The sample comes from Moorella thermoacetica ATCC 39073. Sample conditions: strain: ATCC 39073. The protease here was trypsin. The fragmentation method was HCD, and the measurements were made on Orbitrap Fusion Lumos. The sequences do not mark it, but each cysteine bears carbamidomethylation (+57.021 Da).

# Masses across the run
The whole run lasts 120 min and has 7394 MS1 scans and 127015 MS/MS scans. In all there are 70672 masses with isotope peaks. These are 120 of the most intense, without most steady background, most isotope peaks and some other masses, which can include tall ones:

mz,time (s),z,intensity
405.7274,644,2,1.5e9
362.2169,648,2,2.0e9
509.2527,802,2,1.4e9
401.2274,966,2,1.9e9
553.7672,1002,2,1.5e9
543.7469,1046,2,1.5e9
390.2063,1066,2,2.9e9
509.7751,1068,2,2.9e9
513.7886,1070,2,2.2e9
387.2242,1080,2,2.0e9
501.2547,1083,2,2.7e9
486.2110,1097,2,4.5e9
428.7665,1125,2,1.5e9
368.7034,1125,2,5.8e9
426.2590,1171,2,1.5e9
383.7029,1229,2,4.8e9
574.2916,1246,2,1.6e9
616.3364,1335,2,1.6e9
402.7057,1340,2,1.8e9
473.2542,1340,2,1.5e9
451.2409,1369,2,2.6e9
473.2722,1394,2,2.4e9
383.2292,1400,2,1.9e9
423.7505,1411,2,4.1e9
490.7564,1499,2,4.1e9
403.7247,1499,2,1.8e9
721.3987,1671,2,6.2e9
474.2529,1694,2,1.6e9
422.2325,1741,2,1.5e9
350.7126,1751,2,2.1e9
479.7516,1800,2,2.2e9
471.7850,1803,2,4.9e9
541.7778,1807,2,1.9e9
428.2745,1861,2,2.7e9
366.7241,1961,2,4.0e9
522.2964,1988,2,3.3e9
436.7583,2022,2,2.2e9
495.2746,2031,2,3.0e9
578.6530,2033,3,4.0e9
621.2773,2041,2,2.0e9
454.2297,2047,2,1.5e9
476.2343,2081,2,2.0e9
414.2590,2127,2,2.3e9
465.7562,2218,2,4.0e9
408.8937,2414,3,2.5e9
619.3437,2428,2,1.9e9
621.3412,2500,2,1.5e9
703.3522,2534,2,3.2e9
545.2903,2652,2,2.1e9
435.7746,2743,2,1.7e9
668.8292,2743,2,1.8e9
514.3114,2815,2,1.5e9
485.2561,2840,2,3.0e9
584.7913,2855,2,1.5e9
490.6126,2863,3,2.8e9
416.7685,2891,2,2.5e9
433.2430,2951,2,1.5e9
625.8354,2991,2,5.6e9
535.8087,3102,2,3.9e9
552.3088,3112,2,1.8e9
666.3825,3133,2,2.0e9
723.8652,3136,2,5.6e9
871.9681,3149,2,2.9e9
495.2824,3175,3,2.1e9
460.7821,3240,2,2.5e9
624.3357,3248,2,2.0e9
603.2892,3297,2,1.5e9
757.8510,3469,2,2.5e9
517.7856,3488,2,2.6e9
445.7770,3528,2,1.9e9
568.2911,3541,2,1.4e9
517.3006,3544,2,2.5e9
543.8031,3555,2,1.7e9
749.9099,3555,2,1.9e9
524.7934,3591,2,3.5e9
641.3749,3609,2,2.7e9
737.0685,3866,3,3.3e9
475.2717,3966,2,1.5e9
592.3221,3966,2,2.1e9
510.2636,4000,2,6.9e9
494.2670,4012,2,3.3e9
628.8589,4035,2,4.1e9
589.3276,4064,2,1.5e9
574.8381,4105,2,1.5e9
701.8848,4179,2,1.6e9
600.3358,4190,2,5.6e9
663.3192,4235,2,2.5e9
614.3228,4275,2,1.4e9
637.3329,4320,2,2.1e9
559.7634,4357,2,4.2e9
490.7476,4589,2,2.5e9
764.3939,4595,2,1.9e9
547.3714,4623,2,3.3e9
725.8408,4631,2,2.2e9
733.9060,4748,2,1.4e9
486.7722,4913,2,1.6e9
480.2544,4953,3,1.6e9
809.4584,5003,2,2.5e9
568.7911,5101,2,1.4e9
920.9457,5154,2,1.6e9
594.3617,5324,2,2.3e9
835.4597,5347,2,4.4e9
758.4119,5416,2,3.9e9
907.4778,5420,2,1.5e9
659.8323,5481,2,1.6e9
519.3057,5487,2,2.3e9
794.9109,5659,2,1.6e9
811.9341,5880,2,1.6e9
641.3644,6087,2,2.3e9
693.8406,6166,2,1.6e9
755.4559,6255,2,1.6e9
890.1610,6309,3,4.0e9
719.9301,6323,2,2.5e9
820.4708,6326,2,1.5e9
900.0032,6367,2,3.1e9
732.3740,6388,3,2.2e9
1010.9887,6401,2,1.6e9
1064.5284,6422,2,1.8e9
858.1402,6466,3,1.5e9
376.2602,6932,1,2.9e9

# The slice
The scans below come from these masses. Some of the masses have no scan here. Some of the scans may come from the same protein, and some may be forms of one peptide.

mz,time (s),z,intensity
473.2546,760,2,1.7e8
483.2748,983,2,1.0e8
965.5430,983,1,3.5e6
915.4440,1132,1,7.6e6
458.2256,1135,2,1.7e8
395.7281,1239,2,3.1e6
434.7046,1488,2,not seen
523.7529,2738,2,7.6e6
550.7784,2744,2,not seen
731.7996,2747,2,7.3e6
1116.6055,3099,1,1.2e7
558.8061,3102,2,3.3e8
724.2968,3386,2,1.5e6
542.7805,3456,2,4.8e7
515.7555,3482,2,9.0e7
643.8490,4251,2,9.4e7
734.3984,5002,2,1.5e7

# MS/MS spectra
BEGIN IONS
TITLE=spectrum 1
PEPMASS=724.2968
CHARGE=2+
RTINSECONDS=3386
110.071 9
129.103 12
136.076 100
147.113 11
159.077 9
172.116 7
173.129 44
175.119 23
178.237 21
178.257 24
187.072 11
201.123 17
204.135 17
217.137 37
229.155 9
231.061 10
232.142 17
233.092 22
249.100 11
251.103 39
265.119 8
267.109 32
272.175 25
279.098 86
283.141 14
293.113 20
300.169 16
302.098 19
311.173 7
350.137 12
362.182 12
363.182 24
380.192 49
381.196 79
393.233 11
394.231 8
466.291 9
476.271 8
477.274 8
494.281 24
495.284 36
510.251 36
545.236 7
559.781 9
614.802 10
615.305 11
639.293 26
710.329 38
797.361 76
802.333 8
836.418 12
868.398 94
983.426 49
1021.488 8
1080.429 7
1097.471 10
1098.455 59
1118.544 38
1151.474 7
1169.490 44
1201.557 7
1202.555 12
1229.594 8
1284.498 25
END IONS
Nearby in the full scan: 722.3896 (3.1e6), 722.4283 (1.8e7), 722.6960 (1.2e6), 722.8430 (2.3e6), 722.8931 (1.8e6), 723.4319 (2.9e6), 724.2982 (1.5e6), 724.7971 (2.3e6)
Interpretation: YDAN(deam)DASAEFMGR
Est. probability: 99%
Fragment assignments:
imm Y	136.08
y8	868.40
b2	279.10
y7	797.36
y10	1098.46
y9	983.43
y11	1169.49
a2	251.10
y6	710.33
y4	510.25
y5	639.29
y3	363.18
y1	175.12
int DAN(deam)	302.10
y2	232.14
b3	350.14
int DA	187.07
int N(deam)D	231.06
int AS	159.08
y11-H2O	1151.47

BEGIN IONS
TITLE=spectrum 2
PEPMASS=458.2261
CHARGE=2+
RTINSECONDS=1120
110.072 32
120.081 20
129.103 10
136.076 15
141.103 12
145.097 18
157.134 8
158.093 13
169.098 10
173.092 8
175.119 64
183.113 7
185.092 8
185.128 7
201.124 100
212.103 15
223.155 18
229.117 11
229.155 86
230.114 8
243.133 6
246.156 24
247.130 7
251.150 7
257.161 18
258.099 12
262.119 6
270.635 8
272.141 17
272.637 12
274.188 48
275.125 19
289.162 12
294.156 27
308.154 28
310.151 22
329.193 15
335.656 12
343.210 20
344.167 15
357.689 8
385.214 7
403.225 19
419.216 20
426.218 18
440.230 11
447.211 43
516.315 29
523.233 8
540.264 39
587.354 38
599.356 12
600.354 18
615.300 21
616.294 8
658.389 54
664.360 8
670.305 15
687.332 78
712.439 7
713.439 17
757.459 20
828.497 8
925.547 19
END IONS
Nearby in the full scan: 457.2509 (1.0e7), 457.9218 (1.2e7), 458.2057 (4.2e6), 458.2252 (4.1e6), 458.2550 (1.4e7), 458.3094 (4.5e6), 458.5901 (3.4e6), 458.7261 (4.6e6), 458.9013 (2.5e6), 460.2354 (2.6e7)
Interpretation: DIFNHNR
Est. probability: 95%
Fragment assignments:
a2	201.12
y5	687.33
y1	175.12
y4	540.26
imm H	110.07
imm F	120.08
y3	426.22
y5^2	344.17
y5-NH3	670.31
y1-NH3	158.09
y2	289.16
y5-NH3^2	335.66
b2	229.12
y4-NH3	523.23
y4^2	270.64
y4-NH3^2	262.12
Likely also present: TAHHPAVAALEVR, charge 3, m/z 457.92; its peaks: b2 173.09, y2 274.19, b3 310.15, b4 447.21, y4 516.32, y5 587.35, b6 615.30, y6 658.39, y7 757.46, y8 828.50, y9 925.55

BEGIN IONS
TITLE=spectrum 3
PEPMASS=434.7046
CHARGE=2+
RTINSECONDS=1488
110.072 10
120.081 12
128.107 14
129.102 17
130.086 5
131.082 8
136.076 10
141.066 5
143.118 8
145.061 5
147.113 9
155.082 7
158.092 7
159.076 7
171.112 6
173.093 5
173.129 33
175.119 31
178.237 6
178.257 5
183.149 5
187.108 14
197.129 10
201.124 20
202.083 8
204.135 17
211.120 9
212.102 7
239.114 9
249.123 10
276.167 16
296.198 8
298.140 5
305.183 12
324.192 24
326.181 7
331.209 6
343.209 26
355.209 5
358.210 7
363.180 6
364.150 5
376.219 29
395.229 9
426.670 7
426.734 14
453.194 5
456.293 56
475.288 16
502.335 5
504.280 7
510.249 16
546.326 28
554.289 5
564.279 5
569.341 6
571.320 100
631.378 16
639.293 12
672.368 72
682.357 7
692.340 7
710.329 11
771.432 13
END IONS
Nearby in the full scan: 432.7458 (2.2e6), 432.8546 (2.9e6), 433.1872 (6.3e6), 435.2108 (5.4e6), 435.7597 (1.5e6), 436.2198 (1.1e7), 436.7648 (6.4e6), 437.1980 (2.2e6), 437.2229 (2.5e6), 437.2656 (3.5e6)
Against scan 1, this peptide measures about 579.18 Da lighter. Shared peaks include that scan's y1, y3, y4, y5 and y6.
Interpretation: ASAEFMGR
Est. probability: 90%
Fragment assignments:
y1	175.12
y4	510.25
y5	639.29
imm F	120.08
y6	710.33
a2	131.08
b2	159.08
b3-H2O	212.10
y1-NH3	158.09
y3	363.18
b2-H2O	141.07

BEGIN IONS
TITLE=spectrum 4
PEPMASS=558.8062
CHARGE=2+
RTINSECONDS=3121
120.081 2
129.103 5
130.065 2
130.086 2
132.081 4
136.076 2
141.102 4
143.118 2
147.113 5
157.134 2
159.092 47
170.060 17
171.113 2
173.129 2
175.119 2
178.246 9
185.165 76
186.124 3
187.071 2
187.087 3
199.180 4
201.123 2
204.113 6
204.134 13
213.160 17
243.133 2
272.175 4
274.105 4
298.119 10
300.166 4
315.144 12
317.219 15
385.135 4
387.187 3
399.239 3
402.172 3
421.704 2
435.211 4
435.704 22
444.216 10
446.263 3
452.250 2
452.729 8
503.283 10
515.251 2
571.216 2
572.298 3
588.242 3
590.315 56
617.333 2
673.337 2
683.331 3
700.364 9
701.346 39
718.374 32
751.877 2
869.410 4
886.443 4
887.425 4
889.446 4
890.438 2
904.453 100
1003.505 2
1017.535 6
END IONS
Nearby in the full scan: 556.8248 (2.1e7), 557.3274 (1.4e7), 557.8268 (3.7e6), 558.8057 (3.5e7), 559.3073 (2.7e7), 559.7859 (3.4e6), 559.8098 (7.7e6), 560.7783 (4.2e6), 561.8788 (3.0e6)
Interpretation: VIWQSGELGK
Est. probability: 99%
Fragment assignments:
y8	904.45
a2	185.17
y6	590.32
imm W	159.09
y7-NH3	701.35
y7	718.37
b2	213.16
y3	317.22
y2	204.13
int WQ	315.14
y5	503.28
y8-NH3^2	444.22
y7-H2O	700.36
y8^2	452.73
y9	1017.54
y1-H2O	129.10
y1	147.11
int SGE	274.11
y8-H2O	886.44
y8-NH3	887.43
int SGEL	387.19
y4	446.26
y2-H2O	186.12
b3	399.24
y1-NH3	130.09
int GE	187.07
int EL	243.13
int LG-CO	143.12
int LG	171.11

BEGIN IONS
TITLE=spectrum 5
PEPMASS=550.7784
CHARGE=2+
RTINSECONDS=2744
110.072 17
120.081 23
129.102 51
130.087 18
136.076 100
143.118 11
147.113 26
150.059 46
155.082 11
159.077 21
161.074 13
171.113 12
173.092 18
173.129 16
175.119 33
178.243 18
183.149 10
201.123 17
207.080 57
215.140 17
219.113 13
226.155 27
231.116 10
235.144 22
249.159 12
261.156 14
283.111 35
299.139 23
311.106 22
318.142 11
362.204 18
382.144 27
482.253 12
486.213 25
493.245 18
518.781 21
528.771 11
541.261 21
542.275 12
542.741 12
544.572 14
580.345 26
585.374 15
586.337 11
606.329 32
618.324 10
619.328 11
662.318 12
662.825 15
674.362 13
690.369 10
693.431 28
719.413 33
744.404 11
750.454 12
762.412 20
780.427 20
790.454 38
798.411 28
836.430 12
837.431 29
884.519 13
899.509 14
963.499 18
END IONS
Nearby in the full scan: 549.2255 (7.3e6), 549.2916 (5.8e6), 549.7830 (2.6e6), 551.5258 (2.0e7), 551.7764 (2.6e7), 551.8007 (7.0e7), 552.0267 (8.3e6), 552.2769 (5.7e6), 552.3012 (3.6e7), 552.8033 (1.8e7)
Interpretation: M(ox)YAIIMTGGK
Est. probability: 99%
Fragment assignments:
imm Y	136.08
y1-H2O	129.10
y8	790.45
a2	283.11
y7	719.41
y6	606.33
b3	382.14
y1	147.11
b2	311.11
precursor-CH4SO^2	518.78
y5	493.25
y4	362.20
y1-NH3	130.09
y3	261.16

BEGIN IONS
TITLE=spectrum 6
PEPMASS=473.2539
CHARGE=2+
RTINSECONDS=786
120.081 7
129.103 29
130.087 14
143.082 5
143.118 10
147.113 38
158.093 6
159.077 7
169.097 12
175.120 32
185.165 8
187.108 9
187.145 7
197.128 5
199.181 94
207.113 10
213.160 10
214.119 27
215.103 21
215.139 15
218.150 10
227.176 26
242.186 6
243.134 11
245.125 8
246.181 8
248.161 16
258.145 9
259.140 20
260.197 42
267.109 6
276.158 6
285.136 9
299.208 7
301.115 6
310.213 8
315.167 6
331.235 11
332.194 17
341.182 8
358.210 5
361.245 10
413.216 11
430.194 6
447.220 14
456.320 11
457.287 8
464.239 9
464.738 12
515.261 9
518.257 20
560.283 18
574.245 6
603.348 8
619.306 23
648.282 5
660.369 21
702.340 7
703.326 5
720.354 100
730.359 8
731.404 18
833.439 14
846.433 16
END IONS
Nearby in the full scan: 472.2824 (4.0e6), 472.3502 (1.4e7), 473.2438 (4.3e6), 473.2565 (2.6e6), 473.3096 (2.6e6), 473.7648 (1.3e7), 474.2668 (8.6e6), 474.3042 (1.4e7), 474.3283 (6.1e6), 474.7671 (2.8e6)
Interpretation: VDAGGGGTIAK
Est. probability: 99%
Fragment assignments:
y1	147.11
y1-H2O	129.10
y8	660.37
b2	215.10
y9	731.40
y10	846.43
y1-NH3	130.09
precursor-NH3^2	464.74
y3	331.24
y2	218.15
a3	258.15
a2	187.11
y7	603.35
int DAGG	301.12
Likely also present: IITTADNAK, charge 2, m/z 473.76; its peaks: b2 227.18, y3 332.19, y4 447.22, y5 518.26, y6 619.31, y7 720.35, y8 833.44

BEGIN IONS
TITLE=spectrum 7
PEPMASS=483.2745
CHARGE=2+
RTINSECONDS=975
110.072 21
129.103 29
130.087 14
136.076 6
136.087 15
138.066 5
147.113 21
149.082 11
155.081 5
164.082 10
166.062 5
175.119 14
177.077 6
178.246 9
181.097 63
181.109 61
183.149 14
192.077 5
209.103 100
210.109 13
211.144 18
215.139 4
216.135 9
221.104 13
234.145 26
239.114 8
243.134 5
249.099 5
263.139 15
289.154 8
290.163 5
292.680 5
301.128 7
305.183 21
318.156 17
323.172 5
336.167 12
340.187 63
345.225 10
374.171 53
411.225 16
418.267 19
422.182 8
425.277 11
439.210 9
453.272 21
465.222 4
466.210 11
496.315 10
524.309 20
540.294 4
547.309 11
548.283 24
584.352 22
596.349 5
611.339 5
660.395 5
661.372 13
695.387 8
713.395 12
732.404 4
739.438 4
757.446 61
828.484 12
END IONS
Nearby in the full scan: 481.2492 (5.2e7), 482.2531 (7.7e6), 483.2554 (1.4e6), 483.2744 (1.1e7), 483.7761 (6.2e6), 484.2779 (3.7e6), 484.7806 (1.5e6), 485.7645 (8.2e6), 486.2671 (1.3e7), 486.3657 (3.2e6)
Interpretation: HAPLEIASK
Est. probability: 99%
Fragment assignments:
b2	209.10
int PLE	340.19
a2	181.11
y7	757.45
y1-H2O	129.10
y2	234.15
b5	548.28
y3	305.18
y1	147.11
imm H	110.07
int PLEI	453.27
int PLEIA	524.31
y4	418.27
int PL	211.14
int APLE	411.23
y1-NH3	130.09
int PL-CO	183.15
b6	661.37
b2 13C	210.11
y8	828.48
y5	547.31
y2-H2O	216.14
y6	660.40
int PLEIAS	611.34
int LE	243.13
b7	732.40
y7-H2O	739.44
int LE-CO	215.14

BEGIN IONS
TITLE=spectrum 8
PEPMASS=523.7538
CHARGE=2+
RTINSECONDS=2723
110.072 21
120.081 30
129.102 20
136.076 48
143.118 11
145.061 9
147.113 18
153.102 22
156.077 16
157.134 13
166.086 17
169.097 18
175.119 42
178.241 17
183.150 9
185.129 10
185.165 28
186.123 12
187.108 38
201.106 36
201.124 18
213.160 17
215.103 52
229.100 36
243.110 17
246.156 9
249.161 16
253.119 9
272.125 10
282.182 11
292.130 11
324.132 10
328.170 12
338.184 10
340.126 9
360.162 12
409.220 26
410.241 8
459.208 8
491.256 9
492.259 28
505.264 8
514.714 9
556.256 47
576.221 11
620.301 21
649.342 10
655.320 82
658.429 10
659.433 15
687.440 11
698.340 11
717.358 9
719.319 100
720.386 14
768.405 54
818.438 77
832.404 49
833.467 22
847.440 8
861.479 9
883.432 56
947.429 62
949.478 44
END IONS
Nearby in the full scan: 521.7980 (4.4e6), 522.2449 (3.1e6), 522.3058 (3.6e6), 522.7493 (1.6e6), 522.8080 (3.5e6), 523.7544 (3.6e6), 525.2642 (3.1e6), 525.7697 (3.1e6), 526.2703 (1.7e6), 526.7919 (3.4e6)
Interpretation: VDIYM(ox)AYR
Est. probability: 99%
Fragment assignments:
y5	719.32
y5-CH4SO	655.32
y7	947.43
y7-CH4SO	883.43
y6-CH4SO	768.41
b2	215.10
y6	832.40
imm Y	136.08
y4	556.26
y1	175.12
a2	187.11
y4-CH4SO	492.26
y3	409.22
y5^2	360.16
y2	338.18
b4	491.26

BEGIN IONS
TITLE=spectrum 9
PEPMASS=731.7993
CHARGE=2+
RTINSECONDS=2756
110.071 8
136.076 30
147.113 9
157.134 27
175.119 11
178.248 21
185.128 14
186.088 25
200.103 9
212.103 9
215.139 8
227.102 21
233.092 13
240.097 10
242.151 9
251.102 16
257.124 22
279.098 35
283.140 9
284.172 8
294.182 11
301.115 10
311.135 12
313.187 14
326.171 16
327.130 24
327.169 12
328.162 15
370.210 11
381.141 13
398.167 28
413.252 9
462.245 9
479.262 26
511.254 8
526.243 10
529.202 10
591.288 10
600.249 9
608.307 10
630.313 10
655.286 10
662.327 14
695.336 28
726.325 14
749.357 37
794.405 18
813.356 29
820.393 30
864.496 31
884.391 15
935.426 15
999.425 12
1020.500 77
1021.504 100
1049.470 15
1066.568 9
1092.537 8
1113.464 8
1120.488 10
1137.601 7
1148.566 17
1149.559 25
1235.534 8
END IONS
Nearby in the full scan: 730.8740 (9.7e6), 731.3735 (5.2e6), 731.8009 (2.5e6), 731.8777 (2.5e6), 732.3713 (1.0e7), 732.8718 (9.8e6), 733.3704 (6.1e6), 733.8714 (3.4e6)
Against scan 1, this peptide measures about 15.01 Da heavier. The peaks in common include scan 1's b2 and y1. Shifted by that mass: scan 1's y10 to 1113.46.
Interpretation: YDANDASAEFM(ox)GR
Est. probability: 99%
Fragment assignments:
y7-CH4SO	749.36
b2	279.10
imm Y	136.08
y8-CH4SO	820.39
y7	813.36
a2	251.10
y8	884.39
y9-CH4SO	935.43
y10-CH4SO	1049.47
y6-CH4SO	662.33
y6	726.33
y9	999.43
y1	175.12
y4	526.24
y5-CH4SO	591.29
y5	655.29
y4-CH4SO	462.25
y10	1113.46
y12-CH4SO	1235.53
Likely also present: ALQGAPEVSEGQFK, charge 2, m/z 730.87; its peaks: y1 147.11, b2 185.13, y2 294.18, b3 313.19, b4 370.21, y4 479.26, y5 608.31, y6 695.34, y7 794.41, y9 1020.50, y11 1148.57

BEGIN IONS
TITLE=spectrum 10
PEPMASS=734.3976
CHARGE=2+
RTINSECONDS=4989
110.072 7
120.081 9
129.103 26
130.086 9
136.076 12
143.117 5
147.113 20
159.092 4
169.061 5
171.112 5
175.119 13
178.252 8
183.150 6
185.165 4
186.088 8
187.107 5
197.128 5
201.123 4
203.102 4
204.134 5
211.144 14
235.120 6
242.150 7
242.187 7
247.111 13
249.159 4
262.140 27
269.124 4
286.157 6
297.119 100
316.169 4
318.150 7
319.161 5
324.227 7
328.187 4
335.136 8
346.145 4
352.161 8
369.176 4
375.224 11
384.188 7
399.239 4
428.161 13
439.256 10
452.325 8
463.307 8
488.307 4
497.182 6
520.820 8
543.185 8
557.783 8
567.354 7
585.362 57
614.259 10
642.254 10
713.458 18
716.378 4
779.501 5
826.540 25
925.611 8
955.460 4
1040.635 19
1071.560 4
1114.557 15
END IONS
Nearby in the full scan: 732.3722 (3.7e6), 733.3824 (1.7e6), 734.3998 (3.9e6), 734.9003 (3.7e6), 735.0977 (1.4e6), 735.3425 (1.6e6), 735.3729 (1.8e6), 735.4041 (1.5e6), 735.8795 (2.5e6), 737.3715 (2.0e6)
Interpretation: no confident match

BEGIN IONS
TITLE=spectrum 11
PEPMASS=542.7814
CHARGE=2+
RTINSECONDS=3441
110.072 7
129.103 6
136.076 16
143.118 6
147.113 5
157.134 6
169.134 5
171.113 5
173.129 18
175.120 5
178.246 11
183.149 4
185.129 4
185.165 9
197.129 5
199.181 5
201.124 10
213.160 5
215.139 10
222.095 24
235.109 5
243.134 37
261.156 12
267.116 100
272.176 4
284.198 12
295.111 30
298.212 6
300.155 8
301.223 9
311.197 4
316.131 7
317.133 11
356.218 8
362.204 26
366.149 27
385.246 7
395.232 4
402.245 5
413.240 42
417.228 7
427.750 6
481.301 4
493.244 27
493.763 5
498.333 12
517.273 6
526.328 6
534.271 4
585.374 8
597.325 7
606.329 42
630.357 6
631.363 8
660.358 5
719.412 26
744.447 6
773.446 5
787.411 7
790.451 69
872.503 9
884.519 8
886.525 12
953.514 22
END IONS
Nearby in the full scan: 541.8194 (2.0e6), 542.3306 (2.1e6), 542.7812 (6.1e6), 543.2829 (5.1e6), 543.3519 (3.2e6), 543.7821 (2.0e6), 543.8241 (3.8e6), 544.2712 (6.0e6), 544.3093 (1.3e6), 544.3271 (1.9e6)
Compared with scan 5, this peptide measures about 15.99 Da lighter. Recurring here: scan 5's y1, y3, y4, y5, y6, y7 and y8. Shifted by that mass: scan 5's b2 to 295.11, b3 to 366.15.
Interpretation: MYAIIMTGGK
Est. probability: 99%
Fragment assignments:
a2	267.12
y8	790.45
y6	606.33
b2	295.11
b3	366.15
y5	493.24
y4	362.20
y7	719.41
y9	953.51
imm Y	136.08
y3	261.16
y1-H2O	129.10
int AII	298.21
int AI-CO	157.13
y1	147.11
int YA	235.11
int AI	185.13
precursor-NH3^2	534.27

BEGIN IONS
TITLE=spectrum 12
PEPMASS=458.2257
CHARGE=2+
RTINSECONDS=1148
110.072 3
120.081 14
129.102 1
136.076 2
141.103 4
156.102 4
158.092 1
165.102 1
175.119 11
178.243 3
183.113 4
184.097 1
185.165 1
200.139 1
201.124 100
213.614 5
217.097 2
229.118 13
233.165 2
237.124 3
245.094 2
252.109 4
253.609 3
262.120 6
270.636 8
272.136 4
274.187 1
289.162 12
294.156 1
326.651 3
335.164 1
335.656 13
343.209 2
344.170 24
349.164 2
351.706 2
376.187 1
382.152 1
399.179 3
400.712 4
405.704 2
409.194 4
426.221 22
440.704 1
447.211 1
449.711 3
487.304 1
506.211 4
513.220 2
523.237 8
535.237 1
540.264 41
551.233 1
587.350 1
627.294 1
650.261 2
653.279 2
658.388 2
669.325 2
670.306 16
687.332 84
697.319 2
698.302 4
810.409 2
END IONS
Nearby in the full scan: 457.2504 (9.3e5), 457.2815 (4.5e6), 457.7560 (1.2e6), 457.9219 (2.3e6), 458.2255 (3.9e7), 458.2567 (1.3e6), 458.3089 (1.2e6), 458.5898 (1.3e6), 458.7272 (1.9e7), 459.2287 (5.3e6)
Same precursor as scan 2 and at about the same time. Recurring here: that scan's b2, y1, y2, y3, y4, y4^2, y5 and y5^2.
Interpretation: DIFNHNR
Est. probability: 99%
Fragment assignments:
a2	201.12
y5	687.33
y4	540.26
y5^2	344.17
y3	426.22
y5-NH3	670.31
imm F	120.08
y5-NH3^2	335.66
b2	229.12
y2	289.16
y1	175.12
y4-NH3	523.24
y4^2	270.64
y4-NH3^2	262.12
y3-NH3	409.19
y6^2	400.71
y2-NH3	272.14
int NH	252.11
imm H	110.07
precursor-NH3^2	449.71
int FNH	399.18
int FNHN	513.22
b3	376.19
b5	627.29
y1-NH3	158.09

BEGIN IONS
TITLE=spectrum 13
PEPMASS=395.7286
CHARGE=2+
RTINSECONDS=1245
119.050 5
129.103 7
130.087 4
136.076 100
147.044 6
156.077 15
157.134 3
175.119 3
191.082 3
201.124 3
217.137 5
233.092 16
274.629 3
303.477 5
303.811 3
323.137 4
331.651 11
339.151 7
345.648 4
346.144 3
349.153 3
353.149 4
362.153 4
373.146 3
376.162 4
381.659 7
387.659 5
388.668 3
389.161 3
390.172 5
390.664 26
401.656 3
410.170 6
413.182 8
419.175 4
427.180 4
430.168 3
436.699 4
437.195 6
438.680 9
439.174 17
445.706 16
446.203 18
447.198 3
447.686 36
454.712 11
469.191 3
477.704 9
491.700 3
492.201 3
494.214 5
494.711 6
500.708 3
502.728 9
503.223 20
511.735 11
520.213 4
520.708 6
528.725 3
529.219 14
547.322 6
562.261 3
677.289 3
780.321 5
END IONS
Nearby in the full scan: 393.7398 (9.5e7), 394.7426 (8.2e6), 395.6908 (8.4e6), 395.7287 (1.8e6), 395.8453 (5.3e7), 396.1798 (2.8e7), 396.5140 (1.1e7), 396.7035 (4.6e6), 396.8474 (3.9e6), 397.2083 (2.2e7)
Interpretation: AIIMTGGK
Est. probability: 50%
Fragment assignments:
y1-H2O	129.10
y1-NH3	130.09
a2	157.13

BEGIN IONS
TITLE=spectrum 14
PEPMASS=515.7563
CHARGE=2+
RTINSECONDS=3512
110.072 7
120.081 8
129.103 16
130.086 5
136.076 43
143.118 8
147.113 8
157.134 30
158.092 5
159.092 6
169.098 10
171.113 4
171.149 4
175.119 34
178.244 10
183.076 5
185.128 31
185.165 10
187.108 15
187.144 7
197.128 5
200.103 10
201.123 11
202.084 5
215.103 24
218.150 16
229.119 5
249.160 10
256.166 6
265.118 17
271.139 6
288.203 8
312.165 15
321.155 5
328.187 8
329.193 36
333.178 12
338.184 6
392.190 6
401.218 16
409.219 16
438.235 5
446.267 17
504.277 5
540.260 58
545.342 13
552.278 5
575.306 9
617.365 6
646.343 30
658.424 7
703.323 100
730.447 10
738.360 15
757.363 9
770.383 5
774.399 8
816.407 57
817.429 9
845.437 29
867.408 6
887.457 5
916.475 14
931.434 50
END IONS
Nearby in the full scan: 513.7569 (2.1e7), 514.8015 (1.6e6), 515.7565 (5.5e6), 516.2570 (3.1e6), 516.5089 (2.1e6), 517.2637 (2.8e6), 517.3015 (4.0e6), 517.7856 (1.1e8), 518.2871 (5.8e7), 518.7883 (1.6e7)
Compared with scan 8, this peptide measures about 15.99 Da lighter. Shared peaks include scan 8's b2, y1, y2 and y3. Moved by the same mass: scan 8's y4 to 540.26, y5 to 703.32, y6 to 816.41, y7 to 931.43.
Interpretation: VDIYMAYR
Est. probability: 99%
Fragment assignments:
y5	703.32
y4	540.26
y6	816.41
y7	931.43
imm Y	136.08
y1	175.12
b2	215.10
y3	409.22
a2	187.11
int DI-CO	201.12
b3	328.19
y2	338.18
y3-NH3	392.19
y2-NH3	321.16
y1-NH3	158.09
int DI	229.12

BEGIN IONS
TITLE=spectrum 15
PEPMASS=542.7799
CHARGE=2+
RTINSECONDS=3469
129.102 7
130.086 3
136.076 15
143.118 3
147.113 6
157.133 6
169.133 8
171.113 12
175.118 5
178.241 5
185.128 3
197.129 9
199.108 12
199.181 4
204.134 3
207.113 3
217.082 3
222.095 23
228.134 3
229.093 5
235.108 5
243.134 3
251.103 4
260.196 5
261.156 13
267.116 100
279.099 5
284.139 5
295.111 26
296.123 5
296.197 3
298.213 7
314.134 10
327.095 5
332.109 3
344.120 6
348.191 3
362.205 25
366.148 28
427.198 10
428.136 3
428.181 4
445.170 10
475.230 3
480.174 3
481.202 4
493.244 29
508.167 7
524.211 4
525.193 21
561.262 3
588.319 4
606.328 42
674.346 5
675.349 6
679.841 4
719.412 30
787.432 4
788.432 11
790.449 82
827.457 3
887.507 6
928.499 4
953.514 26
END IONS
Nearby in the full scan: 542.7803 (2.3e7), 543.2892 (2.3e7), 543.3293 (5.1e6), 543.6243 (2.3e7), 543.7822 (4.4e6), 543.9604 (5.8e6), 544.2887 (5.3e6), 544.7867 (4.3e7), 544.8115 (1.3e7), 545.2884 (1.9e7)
Same precursor as scan 11 and at about the same time. Shared peaks include that scan's y1, y3, y4, y5, y6, y7, y8 and y9.
Interpretation: MYAIIMTGGK
Est. probability: 99%
Fragment assignments:
a2	267.12
y8	790.45
y6	606.33
y7	719.41
y5	493.24
b3	366.15
b2	295.11
y9	953.51
y4	362.21
imm Y	136.08
y3	261.16
int AII	298.21
y1-H2O	129.10
y1	147.11
int AI-CO	157.13
int YA	235.11
y6-H2O	588.32
y1-NH3	130.09
int YAI	348.19
int AI	185.13
y2	204.13
int YA-CO	207.11
y5-H2O	475.23

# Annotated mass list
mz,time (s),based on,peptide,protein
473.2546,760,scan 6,VDAGGGGTIAK,M18 family aminopeptidase (Q2RM77)
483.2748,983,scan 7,HAPLEIASK,M18 family aminopeptidase (Q2RM77)
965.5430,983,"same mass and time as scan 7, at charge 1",HAPLEIASK,M18 family aminopeptidase (Q2RM77)
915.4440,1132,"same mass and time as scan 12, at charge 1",DIFNHNR,M18 family aminopeptidase (Q2RM77)
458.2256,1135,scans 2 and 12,DIFNHNR,M18 family aminopeptidase (Q2RM77)
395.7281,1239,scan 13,AIIMTGGK (only a guess),"rplU, if the peptide is right"
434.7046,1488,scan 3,ASAEFMGR,M18 family aminopeptidase (Q2RM77)
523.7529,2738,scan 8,VDIYM(ox)AYR,M18 family aminopeptidase (Q2RM77)
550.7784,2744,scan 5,M(ox)YAIIMTGGK,rplU
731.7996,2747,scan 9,YDANDASAEFM(ox)GR,M18 family aminopeptidase (Q2RM77)
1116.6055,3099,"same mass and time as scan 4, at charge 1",VIWQSGELGK,M18 family aminopeptidase (Q2RM77)
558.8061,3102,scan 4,VIWQSGELGK,M18 family aminopeptidase (Q2RM77)
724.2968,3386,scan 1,YDAN(deam)DASAEFMGR,M18 family aminopeptidase (Q2RM77)
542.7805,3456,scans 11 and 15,MYAIIMTGGK,rplU
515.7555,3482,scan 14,VDIYMAYR,M18 family aminopeptidase (Q2RM77)
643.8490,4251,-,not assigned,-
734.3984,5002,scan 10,not assigned,-

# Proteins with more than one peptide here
- Scans 1, 2, 3, 4, 6, 7, 8, 9, 12 and 14: 7 peptides of M18 family aminopeptidase (Moth_0123, Q2RM77). These scans cover residues 390-402, 405-432 and 452-468 of its 476 residues.